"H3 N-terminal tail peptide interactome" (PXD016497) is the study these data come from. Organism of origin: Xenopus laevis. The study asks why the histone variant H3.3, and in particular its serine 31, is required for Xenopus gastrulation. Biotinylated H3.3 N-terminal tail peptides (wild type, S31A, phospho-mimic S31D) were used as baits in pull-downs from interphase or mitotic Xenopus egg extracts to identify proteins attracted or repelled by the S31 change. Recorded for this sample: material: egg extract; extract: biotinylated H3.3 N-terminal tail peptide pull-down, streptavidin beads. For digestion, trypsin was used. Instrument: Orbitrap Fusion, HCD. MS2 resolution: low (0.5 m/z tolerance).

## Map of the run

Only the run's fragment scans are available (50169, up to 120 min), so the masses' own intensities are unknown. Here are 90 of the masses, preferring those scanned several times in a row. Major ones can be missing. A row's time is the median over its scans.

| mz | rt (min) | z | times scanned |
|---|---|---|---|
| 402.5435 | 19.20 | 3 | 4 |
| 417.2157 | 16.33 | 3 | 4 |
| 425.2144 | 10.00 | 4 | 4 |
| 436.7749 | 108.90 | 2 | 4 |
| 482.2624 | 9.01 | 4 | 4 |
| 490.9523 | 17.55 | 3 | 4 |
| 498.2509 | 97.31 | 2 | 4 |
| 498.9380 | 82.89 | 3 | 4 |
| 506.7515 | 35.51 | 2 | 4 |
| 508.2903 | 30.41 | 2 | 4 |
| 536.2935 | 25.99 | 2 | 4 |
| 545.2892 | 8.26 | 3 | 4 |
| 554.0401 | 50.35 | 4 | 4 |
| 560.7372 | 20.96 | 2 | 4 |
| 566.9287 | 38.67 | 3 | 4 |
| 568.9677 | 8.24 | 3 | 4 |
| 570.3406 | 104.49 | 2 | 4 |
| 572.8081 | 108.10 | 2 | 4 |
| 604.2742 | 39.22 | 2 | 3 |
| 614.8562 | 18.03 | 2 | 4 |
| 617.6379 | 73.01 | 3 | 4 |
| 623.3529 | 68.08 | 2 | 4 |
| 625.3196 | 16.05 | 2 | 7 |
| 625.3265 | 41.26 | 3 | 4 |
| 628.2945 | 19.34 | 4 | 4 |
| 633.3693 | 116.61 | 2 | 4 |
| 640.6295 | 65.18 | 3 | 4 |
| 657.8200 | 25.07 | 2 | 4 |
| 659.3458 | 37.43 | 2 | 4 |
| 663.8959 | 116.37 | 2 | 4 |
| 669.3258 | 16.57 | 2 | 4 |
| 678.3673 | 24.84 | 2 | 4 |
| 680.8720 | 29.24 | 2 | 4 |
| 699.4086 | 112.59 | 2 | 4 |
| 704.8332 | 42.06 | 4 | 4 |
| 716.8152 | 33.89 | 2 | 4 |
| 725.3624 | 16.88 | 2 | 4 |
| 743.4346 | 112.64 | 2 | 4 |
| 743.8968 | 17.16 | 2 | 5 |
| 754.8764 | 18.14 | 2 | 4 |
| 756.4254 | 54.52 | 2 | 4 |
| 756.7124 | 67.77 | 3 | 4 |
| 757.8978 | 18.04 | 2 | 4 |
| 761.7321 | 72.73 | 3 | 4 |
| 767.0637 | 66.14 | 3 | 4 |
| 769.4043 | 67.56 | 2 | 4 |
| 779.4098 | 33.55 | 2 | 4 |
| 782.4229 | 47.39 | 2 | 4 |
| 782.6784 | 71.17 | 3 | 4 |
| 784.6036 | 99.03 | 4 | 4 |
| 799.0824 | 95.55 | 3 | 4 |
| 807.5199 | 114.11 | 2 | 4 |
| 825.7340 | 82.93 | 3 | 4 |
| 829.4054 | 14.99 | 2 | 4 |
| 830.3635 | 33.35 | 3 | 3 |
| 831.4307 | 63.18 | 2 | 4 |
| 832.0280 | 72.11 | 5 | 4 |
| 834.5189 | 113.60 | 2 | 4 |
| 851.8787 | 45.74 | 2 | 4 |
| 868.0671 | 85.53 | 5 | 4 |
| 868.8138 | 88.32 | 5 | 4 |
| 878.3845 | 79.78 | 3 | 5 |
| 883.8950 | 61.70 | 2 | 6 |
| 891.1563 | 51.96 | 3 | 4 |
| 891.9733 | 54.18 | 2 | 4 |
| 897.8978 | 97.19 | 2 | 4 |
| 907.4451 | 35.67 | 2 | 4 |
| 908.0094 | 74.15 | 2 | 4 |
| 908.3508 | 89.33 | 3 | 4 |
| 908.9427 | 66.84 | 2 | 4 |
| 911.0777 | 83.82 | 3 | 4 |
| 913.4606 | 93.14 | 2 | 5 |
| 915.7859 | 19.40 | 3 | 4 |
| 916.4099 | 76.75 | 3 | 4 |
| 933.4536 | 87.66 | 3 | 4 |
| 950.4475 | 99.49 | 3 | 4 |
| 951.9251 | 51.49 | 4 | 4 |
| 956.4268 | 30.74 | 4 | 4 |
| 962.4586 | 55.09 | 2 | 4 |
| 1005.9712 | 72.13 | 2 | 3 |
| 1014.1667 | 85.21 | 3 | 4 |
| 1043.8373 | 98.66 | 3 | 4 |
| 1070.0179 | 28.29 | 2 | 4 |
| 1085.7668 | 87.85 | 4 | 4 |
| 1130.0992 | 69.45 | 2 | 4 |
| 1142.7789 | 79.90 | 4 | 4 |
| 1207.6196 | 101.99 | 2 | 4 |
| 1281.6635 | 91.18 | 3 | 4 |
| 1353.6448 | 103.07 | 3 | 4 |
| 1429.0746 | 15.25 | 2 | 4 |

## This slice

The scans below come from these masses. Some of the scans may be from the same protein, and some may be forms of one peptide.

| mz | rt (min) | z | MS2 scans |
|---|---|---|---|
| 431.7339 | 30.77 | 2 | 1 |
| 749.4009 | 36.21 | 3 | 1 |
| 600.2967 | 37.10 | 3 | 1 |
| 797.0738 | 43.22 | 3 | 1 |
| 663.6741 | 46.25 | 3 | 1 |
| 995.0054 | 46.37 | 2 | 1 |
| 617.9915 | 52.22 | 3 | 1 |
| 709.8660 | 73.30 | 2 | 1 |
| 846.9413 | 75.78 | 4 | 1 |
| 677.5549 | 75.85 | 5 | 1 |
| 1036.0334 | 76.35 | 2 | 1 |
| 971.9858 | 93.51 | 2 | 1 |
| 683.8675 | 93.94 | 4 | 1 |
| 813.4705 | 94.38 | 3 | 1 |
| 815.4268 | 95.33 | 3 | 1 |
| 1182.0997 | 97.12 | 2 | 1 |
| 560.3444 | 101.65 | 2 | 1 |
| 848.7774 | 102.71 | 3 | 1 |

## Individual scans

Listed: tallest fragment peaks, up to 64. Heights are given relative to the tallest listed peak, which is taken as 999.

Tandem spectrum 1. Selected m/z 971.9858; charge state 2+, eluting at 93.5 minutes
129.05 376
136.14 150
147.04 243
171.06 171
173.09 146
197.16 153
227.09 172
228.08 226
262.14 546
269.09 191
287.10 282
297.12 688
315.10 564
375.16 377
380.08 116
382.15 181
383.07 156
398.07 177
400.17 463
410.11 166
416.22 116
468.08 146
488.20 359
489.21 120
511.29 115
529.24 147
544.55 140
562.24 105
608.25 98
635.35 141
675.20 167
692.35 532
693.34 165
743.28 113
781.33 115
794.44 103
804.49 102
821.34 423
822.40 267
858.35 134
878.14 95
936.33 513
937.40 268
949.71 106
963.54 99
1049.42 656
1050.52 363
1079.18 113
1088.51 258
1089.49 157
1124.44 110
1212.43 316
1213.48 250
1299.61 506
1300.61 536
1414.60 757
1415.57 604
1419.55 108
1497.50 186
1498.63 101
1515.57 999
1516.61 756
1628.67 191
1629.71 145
Fragment matches: 1515.57 is y13 | 1414.60 is y12 | 1516.61 is y13 isotope | 297.12 is b4-18 | 1049.42 is y9 | 1415.57 is y12 isotope | 315.10 is b4 | 262.14 is y2 | 692.35 is y6 | 936.33 is y8 | 1299.61 is y11 | 400.17 is a5 | 821.34 is y7 | 375.16 is y3 | 129.05 is y1-18 | 1050.52 is y9 isotope | 488.20 is y4 | 1212.43 is y10 | 287.10 is a4 | 937.40 is y8 isotope | 822.40 is y7 isotope | 1213.48 is y10 isotope | 147.04 is y1 | 228.08 is b3 | 1628.67 is y14 | 171.06 is b2 | 675.20 is y6-17 | 410.11 is b5-18 | 693.34 is y6 isotope | 136.14 is Imm-Y | 529.24 is b6 | 1629.71 is y14 isotope | 635.35 is y5 | 858.35 is y15(2+) | 489.21 is y4 isotope | 511.29 is b6-18
Peptide: LGGSLTDSYLDEGFLLDK (prob. 0.99)

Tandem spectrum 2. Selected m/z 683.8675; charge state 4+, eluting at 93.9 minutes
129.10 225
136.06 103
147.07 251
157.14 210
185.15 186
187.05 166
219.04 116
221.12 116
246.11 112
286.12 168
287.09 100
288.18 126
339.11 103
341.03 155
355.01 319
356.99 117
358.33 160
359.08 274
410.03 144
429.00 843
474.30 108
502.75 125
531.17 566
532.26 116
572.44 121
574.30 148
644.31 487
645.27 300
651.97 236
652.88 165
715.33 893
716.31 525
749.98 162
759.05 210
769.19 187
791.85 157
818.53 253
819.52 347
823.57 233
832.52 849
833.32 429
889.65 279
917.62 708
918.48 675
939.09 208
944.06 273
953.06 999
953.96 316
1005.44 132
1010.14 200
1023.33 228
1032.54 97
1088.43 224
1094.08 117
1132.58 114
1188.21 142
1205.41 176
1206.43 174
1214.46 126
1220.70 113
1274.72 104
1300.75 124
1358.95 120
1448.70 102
Fragment matches: 953.06 is b19(2+) | 715.33 is y7 | 832.52 is b16(2+) | 917.62 is b18(2+) | 531.17 is y5 | 716.31 is y7 isotope | 644.31 is y6 | 359.08 is y3 | 944.06 is b19-18(2+) | 147.07 is y1 | 129.10 is b2 or y1-18 | 759.05 is b15(2+) | 749.98 is b15-18(2+) | 358.33 is y7(2+) | 532.26 is y5 isotope | 246.11 is y2 | 474.30 is y4
Peptide: AGADEEKAETARLSSFIGAIAIGDLVK (prob. 0.99)

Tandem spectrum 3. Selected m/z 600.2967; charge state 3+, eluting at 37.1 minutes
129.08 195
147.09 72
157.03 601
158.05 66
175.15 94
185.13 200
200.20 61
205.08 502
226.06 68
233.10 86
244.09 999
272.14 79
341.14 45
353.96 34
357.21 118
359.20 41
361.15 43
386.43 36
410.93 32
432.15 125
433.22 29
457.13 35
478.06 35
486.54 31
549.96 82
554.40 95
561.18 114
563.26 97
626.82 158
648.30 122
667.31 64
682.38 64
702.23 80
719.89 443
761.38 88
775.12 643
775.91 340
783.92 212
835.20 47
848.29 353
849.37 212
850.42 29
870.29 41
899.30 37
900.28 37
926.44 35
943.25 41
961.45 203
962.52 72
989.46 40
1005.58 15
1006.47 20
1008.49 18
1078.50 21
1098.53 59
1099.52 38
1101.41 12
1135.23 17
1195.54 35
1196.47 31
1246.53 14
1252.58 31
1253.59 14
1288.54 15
Fragment matches: 244.09 is y2-18 | 775.12 is y15-18(2+) | 157.03 is y1-18 | 205.08 is a2 | 719.89 is y14(2+) or b14(2+) | 848.29 is y8 | 783.92 is y15(2+) | 961.45 is y9 | 626.82 is y12(2+) | 432.15 is y4 | 648.30 is y6 | 561.18 is y5 | 175.15 is y1 | 761.38 is y7 | 233.10 is b2 | 549.96 is y10(2+) | 962.52 is y9 isotope | 682.38 is y13-18(2+) | 1098.53 is y10 | 1099.52 is y10 isotope | 1195.54 is y11 | 1252.58 is y12 | 1196.47 is y11 isotope | 433.22 is y4 isotope | 1253.59 is y12 isotope
Peptide: TMQGEGPHLSLSEAVSR (prob. 0.99)

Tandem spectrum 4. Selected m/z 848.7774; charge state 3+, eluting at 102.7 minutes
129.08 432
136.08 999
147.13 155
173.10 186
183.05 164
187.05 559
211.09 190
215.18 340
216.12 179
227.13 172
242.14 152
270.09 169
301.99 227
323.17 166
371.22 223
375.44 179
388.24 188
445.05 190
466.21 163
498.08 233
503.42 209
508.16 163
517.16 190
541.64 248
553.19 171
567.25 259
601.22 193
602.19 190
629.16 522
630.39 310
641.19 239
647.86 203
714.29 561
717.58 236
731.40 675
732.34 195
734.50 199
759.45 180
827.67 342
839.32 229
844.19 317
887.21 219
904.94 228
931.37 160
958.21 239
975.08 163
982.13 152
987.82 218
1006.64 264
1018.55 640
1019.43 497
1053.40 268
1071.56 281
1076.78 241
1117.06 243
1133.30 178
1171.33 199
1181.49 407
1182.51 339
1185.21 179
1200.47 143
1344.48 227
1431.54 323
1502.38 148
Fragment matches: 136.08 is Imm-Y | 731.40 is y6 | 1018.55 is y9 | 714.29 is y6-17 | 187.05 is a2 | 629.16 is b6 | 1019.43 is y9 isotope | 129.08 is y1-18 | 1181.49 is y10 | 215.18 is b2 | 1182.51 is y10 isotope | 1431.54 is y12 | 844.19 is y7 | 958.21 is y17(2+) | 498.08 is b5-18 | 839.32 is b8 | 301.99 is a3 | 1344.48 is y11 | 371.22 is y3-17 | 732.34 is y6 isotope | 601.22 is a6 | 517.16 is y4 | 388.24 is y3 | 466.21 is y8(2+) | 931.37 is y8 | 147.13 is y1 | 242.14 is y2-18
Peptide: TLDEGIPLTTASYYSSITLEQLK picked at isotope +1 (prob. 0.99)

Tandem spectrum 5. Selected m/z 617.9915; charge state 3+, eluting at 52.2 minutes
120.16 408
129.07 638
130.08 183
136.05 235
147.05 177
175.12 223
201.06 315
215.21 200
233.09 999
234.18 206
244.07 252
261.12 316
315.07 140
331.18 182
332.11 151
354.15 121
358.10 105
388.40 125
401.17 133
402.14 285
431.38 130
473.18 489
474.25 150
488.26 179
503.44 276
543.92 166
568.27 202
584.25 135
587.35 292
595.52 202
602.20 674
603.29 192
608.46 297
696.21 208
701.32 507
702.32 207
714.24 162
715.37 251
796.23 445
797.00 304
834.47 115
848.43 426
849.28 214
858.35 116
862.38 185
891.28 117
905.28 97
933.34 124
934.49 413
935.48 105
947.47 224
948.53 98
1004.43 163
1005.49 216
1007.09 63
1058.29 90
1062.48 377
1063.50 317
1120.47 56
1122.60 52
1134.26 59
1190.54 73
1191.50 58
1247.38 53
Fragment matches: 233.09 is a2 | 602.20 is y6 | 701.32 is y7 | 473.18 is y5 | 796.23 is y15(2+) | 848.43 is y8 | 120.16 is Imm-F | 1062.48 is y10 | 1063.50 is y10 isotope | 261.12 is b2 | 402.14 is y4 | 947.47 is y9 | 175.12 is y1 | 849.28 is y8 isotope | 696.21 is y13(2+) | 702.32 is y7 isotope | 603.29 is y6 isotope | 331.18 is y3 | 1004.43 is b9 | 584.25 is y6-18 | 948.53 is y9 isotope | 905.28 is b8 | 1190.54 is y11 | 1191.50 is y11 isotope
Peptide: FIAENSKDVFVEAAGVR (prob. 0.99)

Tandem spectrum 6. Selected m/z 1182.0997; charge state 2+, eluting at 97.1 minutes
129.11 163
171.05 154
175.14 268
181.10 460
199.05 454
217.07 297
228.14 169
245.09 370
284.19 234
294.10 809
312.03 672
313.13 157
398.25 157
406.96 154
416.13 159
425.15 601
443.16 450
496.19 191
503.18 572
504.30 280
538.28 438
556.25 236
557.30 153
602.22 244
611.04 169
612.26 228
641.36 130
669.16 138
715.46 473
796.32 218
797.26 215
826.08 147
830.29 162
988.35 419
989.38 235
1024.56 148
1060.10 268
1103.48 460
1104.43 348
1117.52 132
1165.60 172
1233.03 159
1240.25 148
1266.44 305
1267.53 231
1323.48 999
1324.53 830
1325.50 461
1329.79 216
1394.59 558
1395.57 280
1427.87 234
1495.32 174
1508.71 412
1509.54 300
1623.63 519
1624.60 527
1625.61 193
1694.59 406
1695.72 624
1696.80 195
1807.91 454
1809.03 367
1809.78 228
Fragment matches: 1323.48 is y12 | 1324.53 is y12 isotope | 425.15 is b4-18 | 503.18 is y4 | 1394.59 is y13 | 1624.60 is y15 isotope | 1623.63 is y15 | 715.46 is y6 | 1103.48 is y10 | 1807.91 is y17 | 443.16 is b4 | 538.28 is b5-18 | 988.35 is y9 | 1508.71 is y14 | 1694.59 is y16 | 245.09 is b2 | 1809.03 is y17 isotope | 1104.43 is y10 isotope | 1266.44 is y11 | 1509.54 is y14 isotope | 217.07 is a2 | 1395.57 is y13 isotope | 175.14 is y1 | 1060.10 is y20(2+) | 602.22 is y5 | 556.25 is b5 | 989.38 is y9 isotope | 1267.53 is y11 isotope | 830.29 is y7 | 416.13 is y3 | 398.25 is y3-18 | 669.16 is b6 | 641.36 is a6
Peptide: MLPTIIADNAGYDSADLVSQLR (prob. 0.99)

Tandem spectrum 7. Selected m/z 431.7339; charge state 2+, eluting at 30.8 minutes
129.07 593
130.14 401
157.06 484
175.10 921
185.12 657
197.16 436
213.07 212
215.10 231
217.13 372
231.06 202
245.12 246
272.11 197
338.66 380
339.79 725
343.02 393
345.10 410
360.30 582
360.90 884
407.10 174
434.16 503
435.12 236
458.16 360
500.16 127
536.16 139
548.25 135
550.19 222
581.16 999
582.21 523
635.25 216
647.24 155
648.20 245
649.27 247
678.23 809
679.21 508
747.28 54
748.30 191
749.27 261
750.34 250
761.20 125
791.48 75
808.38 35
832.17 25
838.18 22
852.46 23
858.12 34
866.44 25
Fragment matches: 581.16 is y4 | 175.10 is y1 | 678.23 is y5 | 339.79 is y5(2+) | 185.12 is b2 | 434.16 is y3 | 157.06 is a2 or y1-18 | 749.27 is y6
Peptide: LAPFMQR (prob. 0.95)

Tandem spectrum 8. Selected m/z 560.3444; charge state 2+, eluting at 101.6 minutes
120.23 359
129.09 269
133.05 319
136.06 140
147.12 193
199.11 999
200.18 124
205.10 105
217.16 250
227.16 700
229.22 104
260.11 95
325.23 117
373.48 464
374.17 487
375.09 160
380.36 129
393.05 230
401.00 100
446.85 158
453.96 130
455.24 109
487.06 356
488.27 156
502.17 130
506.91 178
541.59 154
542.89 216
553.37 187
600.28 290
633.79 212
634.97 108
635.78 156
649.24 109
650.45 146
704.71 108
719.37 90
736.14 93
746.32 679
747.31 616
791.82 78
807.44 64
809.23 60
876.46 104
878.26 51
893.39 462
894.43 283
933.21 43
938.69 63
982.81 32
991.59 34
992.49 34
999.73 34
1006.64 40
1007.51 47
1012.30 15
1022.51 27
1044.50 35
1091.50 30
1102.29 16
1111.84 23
Fragment matches: 199.11 is a2 | 227.16 is b2 | 746.32 is y6 | 374.17 is b3 | 373.48 is y3 or y6(2+) | 893.39 is y7 | 120.23 is Imm-F | 600.28 is b5-18 | 894.43 is y7 isotope | 129.09 is y1-18 | 147.12 is y1 | 375.09 is b3 isotope | 502.17 is y4 | 325.23 is y5(2+) | 649.24 is y5 | 876.46 is y7-17 | 260.11 is y2 | 719.37 is a6 | 1006.64 is y8
Peptide: LLFPFELIK (prob. 0.99)

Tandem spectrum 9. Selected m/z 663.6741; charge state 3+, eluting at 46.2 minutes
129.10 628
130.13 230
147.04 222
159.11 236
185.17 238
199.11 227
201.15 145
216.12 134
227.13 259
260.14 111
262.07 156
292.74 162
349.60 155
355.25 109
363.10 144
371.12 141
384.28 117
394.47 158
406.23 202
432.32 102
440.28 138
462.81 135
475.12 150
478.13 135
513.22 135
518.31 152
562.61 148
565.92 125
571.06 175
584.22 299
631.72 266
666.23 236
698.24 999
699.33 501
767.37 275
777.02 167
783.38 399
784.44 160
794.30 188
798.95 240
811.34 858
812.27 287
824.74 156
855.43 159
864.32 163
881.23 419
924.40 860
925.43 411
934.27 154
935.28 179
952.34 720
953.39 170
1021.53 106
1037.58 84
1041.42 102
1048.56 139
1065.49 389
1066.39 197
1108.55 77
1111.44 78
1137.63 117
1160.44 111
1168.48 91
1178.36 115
Fragment matches: 698.24 is b6 | 924.40 is b8 | 811.34 is b7 | 952.34 is y9 | 129.10 is a1 or y1-18 | 699.33 is b6 isotope | 881.23 is y8 | 925.43 is b8 isotope | 783.38 is a7 | 1065.49 is y10 | 584.22 is b5 | 812.27 is b7 isotope | 767.37 is y7 | 666.23 is y6 | 147.04 is y1 | 406.23 is b7(2+) | 1066.39 is y10 isotope | 794.30 is b7-17 | 935.28 is y9-17 | 953.39 is y9 isotope | 864.32 is b16(2+) or y8-17 | 292.74 is b5(2+) | 855.43 is b16-18(2+) | 262.07 is y2 | 349.60 is b6(2+) | 934.27 is y9-18 | 363.10 is y3 | 371.12 is a3 | 462.81 is b8(2+) | 513.22 is b4 | 478.13 is y4 | 384.28 is y7(2+) | 1178.36 is y11 | 1160.44 is y11-18 | 1037.58 is b9 | 1108.55 is b10
Peptide: RIENANILIANTGMDTDK (prob. 0.99)

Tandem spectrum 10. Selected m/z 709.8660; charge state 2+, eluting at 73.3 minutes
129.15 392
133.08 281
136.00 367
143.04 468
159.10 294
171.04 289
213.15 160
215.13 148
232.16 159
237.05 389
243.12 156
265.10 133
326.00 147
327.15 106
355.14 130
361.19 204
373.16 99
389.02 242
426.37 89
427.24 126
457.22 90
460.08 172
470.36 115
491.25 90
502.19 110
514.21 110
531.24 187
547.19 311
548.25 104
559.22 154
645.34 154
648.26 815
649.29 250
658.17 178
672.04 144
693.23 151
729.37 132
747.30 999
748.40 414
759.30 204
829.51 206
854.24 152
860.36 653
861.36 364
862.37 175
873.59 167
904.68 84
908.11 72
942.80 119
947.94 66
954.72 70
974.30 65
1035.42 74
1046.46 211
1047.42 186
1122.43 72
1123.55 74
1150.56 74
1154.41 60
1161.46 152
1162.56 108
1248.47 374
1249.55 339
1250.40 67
Fragment matches: 747.30 is y7 | 648.26 is y6 | 860.36 is y8 | 143.04 is a2 | 748.40 is y7 isotope | 1248.47 is y11 | 861.36 is y8 isotope | 1249.55 is y11 isotope | 547.19 is y5 | 159.10 is Imm-W | 171.04 is b2 | 649.29 is y6 isotope | 1046.46 is y9 | 361.19 is y3 | 531.24 is a5 | 460.08 is y4 | 232.16 is y2 | 559.22 is b5 | 1161.46 is y10 | 215.13 is y2-17 | 355.14 is b4-18 | 1162.56 is y10 isotope | 548.25 is y5 isotope | 373.16 is b4
Peptide: AVSDWLVTSVEGR (prob. 0.99)

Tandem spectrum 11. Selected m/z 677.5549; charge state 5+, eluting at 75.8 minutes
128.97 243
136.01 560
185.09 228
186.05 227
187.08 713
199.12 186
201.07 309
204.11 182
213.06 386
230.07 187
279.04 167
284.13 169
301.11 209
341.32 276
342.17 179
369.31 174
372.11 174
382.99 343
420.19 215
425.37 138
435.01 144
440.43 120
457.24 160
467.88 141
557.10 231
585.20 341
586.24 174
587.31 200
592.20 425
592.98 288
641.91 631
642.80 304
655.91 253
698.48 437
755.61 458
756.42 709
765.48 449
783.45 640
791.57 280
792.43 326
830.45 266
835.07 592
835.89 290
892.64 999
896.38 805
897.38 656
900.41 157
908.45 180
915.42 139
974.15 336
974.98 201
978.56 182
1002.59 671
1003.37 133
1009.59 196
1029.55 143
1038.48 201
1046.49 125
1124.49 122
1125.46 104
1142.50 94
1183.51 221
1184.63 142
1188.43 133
Fragment matches: 892.64 is y17(2+) | 896.38 is b8 | 1002.59 is y19(2+) | 783.45 is b7 | 641.91 is y12(2+) | 835.07 is y16(2+) | 136.01 is Imm-Y | 765.48 is b7-18 | 698.48 is y13(2+) | 592.20 is y11(2+) | 585.20 is b5 | 974.15 is y18(2+) | 792.43 is y23(3+) | 791.57 is y15(2+) | 128.97 is y1-18 | 557.10 is y5 or y16(3+) | 185.09 is b2 | 1183.51 is y11 | 420.19 is y4 | 1038.48 is y20(2+) | 1009.59 is b9 | 204.11 is y2 | 586.24 is b5 isotope | 279.04 is y5(2+) | 1184.63 is y11 isotope | 1188.43 is y23(2+)
Peptide: ALRMLPTIIADNAGYDSADLVSQLRAAHSEGK (prob. 0.99)

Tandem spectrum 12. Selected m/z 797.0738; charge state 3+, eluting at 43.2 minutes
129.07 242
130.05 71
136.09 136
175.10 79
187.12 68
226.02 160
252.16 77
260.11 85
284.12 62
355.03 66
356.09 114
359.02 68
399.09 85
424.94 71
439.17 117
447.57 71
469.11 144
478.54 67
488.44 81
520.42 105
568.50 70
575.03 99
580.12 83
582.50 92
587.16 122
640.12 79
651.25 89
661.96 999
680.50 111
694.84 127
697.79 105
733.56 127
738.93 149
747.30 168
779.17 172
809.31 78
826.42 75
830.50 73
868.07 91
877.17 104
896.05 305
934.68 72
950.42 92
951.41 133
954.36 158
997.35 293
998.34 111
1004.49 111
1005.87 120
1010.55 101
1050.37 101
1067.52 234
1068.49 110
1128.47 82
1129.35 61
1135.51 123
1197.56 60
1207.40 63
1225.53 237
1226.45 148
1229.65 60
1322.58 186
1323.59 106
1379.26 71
Fragment matches: 661.96 is y12(2+) | 896.05 is y16(2+) | 997.35 is y9 | 1225.53 is y11 | 1067.52 is b9 | 1322.58 is y12 | 747.30 is b13(2+) | 226.02 is b2-18 | 954.36 is b8 | 1226.45 is y11 isotope | 136.09 is Imm-Y | 951.41 is y17-17(2+) or y17-18(2+) | 998.34 is y9 isotope | 1068.49 is b9 isotope | 1323.59 is y12 isotope | 1050.37 is b9-17 | 651.25 is y5 | 1128.47 is y10 | 175.10 is y1 | 809.31 is y7 | 826.42 is b15(2+) | 934.68 is b17(2+) | 359.02 is y3 | 1207.40 is y11-18 | 1129.35 is y10 isotope
Peptide: KDVKQPEELPPMTSASEYAIR (prob. 0.99)

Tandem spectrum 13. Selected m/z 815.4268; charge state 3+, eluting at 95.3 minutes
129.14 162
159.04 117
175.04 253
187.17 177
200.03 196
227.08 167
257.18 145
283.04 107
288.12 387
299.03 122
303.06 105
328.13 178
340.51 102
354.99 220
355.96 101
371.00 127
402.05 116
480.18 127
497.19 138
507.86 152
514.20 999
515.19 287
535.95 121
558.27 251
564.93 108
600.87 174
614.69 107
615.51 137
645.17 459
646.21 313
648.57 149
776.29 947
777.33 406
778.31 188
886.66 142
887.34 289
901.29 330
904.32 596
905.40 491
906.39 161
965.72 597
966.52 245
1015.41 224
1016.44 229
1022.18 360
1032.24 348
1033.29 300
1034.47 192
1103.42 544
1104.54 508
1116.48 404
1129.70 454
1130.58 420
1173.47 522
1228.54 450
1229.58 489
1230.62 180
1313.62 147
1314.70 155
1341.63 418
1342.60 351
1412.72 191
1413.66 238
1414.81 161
Fragment matches: 514.20 is y4 | 776.29 is y6 | 965.72 is y16(2+) or b17(2+) | 904.32 is y7 | 1103.42 is y9 | 1173.47 is y20(2+) | 645.17 is y5 | 1129.70 is y19(2+) | 1228.54 is b11 | 1341.63 is b12 | 777.33 is y6 isotope | 288.12 is y2 | 1022.18 is y17(2+) | 1342.60 is b12 isotope | 1032.24 is y8 | 901.29 is y15(2+) | 887.34 is b8 | 175.04 is y1 | 558.27 is b10(2+) | 1015.41 is y8-17 | 1412.72 is b13 | 497.19 is b5-18 or y4-17 | 159.04 is a2 | 402.05 is b4 | 283.04 is b3-18 | 614.69 is b11(2+)
Peptide: VSNTLESRLDLIAQQMMPEIR (prob. 0.99)

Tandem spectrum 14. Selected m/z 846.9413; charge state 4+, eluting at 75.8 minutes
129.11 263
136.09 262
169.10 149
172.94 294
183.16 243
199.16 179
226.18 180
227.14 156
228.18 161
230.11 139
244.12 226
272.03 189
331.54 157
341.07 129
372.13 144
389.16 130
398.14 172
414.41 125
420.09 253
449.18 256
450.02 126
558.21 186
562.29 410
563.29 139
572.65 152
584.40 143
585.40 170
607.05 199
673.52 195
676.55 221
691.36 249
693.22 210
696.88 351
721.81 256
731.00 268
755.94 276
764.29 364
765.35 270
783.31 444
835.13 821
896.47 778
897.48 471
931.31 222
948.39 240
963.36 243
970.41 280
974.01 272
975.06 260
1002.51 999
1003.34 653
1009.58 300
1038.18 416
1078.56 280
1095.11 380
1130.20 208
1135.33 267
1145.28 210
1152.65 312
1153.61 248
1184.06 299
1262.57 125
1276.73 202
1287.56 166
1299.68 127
Fragment matches: 1002.51 is y19(2+) | 835.13 is y16(2+) | 896.47 is b8 | 897.48 is b8 isotope | 783.31 is b7 | 1038.18 is y20(2+) | 1095.11 is y21(2+) | 1152.65 is y22(2+) | 1009.58 is b9 | 1078.56 is y10-18 | 755.94 is y14(2+) | 974.01 is y18(2+) | 129.11 is y1-18 | 136.09 is Imm-Y | 420.09 is y4 | 585.40 is b5 | 341.07 is b3
Peptide: ALRMLPTIIADNAGYDSADLVSQLRAAHSEGK picked at isotope +1 (prob. 0.90)

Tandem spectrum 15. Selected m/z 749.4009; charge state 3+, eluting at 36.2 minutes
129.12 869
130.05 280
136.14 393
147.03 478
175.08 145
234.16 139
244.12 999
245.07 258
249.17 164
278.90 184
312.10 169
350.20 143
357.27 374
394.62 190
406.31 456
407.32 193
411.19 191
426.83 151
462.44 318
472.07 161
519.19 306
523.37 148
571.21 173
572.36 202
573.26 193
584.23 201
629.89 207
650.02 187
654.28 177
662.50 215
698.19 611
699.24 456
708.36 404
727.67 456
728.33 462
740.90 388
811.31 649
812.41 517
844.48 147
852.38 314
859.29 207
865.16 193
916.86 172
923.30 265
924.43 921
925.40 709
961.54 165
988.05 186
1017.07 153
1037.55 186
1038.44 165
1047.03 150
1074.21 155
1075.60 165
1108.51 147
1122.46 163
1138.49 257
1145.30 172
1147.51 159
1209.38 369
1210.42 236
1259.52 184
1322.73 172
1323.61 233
Against scan 9, this peptide measures about 257.18 Da heavier. Recurring here: scan 9's b5, b6, b7, b7(2+), b9, b10 and y1. Moved by the same mass: scan 9's y6 to 923.30 (y8 here), y8 to 1138.49 (y10 here), y9 to 1209.38 (y11 here).
Fragment matches: 924.43 is b8 or y17(2+) | 129.12 is a1 or y1-18 | 811.31 is b7 | 698.19 is b6 | 147.03 is y1 | 406.31 is b7(2+) | 1209.38 is y11 | 519.19 is b9(2+) | 923.30 is y8 | 1138.49 is y10 | 1210.42 is y11 isotope | 1323.61 is b12 | 662.50 is b12(2+) | 584.23 is b5 | 1037.55 is b9 | 1108.51 is b10
Peptide: RIENANILIANTGM(ox)DTDKIK (prob. 0.90)

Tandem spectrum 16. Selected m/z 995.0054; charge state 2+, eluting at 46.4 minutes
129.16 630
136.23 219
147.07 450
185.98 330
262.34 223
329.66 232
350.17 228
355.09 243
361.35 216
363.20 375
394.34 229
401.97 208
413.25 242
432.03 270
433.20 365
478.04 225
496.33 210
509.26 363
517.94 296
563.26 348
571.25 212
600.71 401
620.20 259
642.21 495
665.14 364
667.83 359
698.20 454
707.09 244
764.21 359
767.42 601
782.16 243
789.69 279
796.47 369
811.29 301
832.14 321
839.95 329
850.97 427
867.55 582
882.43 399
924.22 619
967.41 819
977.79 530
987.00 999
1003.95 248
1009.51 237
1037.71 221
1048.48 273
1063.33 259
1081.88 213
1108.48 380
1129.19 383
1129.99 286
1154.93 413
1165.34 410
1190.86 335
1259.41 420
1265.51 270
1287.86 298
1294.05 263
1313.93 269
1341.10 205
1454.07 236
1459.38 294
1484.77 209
Same neutral mass as scan 9, at another charge and at about the same time. The peaks in common include scan 9's b8, b9, b10, y1, y2, y3, y4 and y7.
Fragment matches: 129.16 is a1 or y1-18 | 924.22 is b8 | 767.42 is y7 | 698.20 is b6 | 147.07 is y1 | 1108.48 is b10 | 363.20 is y3 | 811.29 is b7 | 1048.48 is y10-17 | 1009.51 is a9 | 478.04 is y4 | 262.34 is y2 | 1037.71 is b9 | 496.33 is b4-17
Peptide: RIENANILIANTGMDTDK (prob. 0.99)

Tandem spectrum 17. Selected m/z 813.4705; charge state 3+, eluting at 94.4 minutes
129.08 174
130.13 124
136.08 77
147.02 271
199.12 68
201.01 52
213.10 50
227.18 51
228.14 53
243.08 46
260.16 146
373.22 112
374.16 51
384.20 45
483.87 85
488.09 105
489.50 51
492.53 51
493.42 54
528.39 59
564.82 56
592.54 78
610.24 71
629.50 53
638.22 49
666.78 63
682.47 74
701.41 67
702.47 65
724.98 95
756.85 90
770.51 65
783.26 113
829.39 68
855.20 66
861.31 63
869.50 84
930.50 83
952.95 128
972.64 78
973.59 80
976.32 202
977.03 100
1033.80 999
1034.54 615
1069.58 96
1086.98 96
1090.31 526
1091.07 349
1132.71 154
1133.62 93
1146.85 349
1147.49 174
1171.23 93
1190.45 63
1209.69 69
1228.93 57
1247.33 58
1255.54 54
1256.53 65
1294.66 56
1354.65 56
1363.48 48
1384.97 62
Fragment matches: 1033.80 is b19(2+) | 1090.31 is b20(2+) | 1146.85 is b21(2+) | 147.02 is y1 | 976.32 is b18(2+) | 129.08 is a1 or y1-18 | 1132.71 is y21-18(2+) | 260.16 is y2 | 373.22 is y3 | 488.09 is y4 | 483.87 is b9-18(2+) | 869.50 is b16(2+) | 610.24 is b5 | 528.39 is b10(2+) | 1354.65 is b13 | 1255.54 is b12 | 243.08 is y2-17 | 384.20 is b3
Peptide: RQVLLSASEAAEVILRVDDIIK (prob. 0.99)

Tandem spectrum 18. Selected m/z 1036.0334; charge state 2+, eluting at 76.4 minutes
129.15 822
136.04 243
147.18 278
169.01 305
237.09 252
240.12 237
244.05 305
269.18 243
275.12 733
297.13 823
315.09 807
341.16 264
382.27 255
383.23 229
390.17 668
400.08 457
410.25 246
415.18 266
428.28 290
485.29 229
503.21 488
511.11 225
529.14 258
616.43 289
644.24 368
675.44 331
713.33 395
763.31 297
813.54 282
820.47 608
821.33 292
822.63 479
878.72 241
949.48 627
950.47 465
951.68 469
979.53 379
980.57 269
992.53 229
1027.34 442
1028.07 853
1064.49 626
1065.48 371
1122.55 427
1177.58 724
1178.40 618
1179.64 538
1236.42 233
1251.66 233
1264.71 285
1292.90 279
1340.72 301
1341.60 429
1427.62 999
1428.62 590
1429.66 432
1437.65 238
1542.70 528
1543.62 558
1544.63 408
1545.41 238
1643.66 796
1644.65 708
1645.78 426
Against scan 1, this peptide measures about 128.10 Da heavier. Shared peaks include scan 1's b4, b6 and y1. Moved by the same mass: scan 1's y2 to 390.17 (y3 here), y3 to 503.21 (y4 here), y4 to 616.43 (y5 here), y5 to 763.31 (y6 here), y6 to 820.47 (y7 here).
Fragment matches: 1427.62 is y12 | 297.13 is b4-18 | 315.09 is b4 | 1643.66 is y14 | 275.12 is y2 | 1177.58 is y10 | 1644.65 is y14 isotope | 390.17 is y3 | 949.48 is y8 | 1064.49 is y9 | 1178.40 is y10 isotope | 820.47 is y7 | 1428.62 is y12 isotope | 1543.62 is y13 isotope | 1542.70 is y13 | 503.21 is y4 | 822.63 is y14(2+) | 950.47 is y8 isotope | 1027.34 is prec-18(2+) | 1122.55 is b11 | 713.33 is b8-18 | 979.53 is y18(2+) | 1065.48 is y9 isotope | 644.24 is b7 | 1340.72 is y11 | 763.31 is y6 | 821.33 is y7 isotope | 428.28 is b5 | 616.43 is y5 | 813.54 is y14-18(2+) | 147.18 is y1 | 529.14 is b6 | 410.25 is b5-18 | 136.04 is Imm-Y | 1437.65 is b14-18 | 1251.66 is b12 | 485.29 is y4-18 | 511.11 is b6-18
Peptide: LGGSLTDSYLDEGFLLDKK (prob. 0.99)

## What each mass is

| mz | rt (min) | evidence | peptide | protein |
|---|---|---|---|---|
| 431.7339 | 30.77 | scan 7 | LAPFMQR | Bag6-b (or a close relative) |
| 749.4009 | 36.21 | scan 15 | RIENANILIANTGM(ox)DTDKIK | cct2.S |
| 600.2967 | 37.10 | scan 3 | TMQGEGPHLSLSEAVSR | Bag6-b (or a close relative) |
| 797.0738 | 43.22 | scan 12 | KDVKQPEELPPMTSASEYAIR | cnot1.S |
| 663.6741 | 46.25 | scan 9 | RIENANILIANTGMDTDK | cct2.S |
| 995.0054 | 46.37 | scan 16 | RIENANILIANTGMDTDK | cct2.S |
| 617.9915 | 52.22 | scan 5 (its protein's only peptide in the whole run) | FIAENSKDVFVEAAGVR | Queuosine 5'-phosphate N-glycosylase/hydrolase (A0A974BZI5) (rests on one peptide) |
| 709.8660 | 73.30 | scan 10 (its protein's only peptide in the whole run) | AVSDWLVTSVEGR | ncln.L (rests on one peptide) |
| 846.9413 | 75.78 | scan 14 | ALRMLPTIIADNAGYDSADLVSQLRAAHSEGK picked at isotope +1 | cct2.S |
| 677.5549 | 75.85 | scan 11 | ALRMLPTIIADNAGYDSADLVSQLRAAHSEGK | cct2.S |
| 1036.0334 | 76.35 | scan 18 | LGGSLTDSYLDEGFLLDKK | cct2.S |
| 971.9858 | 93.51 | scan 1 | LGGSLTDSYLDEGFLLDK | cct2.S |
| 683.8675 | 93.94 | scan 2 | AGADEEKAETARLSSFIGAIAIGDLVK | cct2.S |
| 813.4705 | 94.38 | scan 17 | RQVLLSASEAAEVILRVDDIIK | cct2.S |
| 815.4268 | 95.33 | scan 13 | VSNTLESRLDLIAQQMMPEIR | atp6v1e1.L |
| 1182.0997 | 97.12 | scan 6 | MLPTIIADNAGYDSADLVSQLR | cct2.S |
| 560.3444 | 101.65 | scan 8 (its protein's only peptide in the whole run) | LLFPFELIK | slc27a6.L (rests on one peptide) |
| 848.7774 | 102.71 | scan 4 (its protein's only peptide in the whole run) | TLDEGIPLTTASYYSSITLEQLK picked at isotope +1 | Queuosine 5'-phosphate N-glycosylase/hydrolase (A0A974BZI5) (rests on one peptide) |

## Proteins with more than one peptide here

- Scans 1, 2, 6, 9, 11, 14, 15, 16, 17 and 18: 8 peptides of T-complex protein 1 subunit beta (cct2.S, Q8AVB7). These scans cover residues 14-40, 205-223, 231-250, 442-473 and 501-522 of its 535 residues.
- Scans 3 and 7: 2 peptides of Large proline-rich protein bag6-B (Bag6-b, Q6PA26). These scans cover residues 235-241 and 1037-1053 of its 1116 residues. Each could also come from a close relative.
- Scans 4 and 5: 2 peptides of Queuosine 5'-phosphate N-glycosylase/hydrolase (XELAEV_18044906mg, A0A974BZI5). These scans cover residues 13-29 and 109-131 of its 341 residues.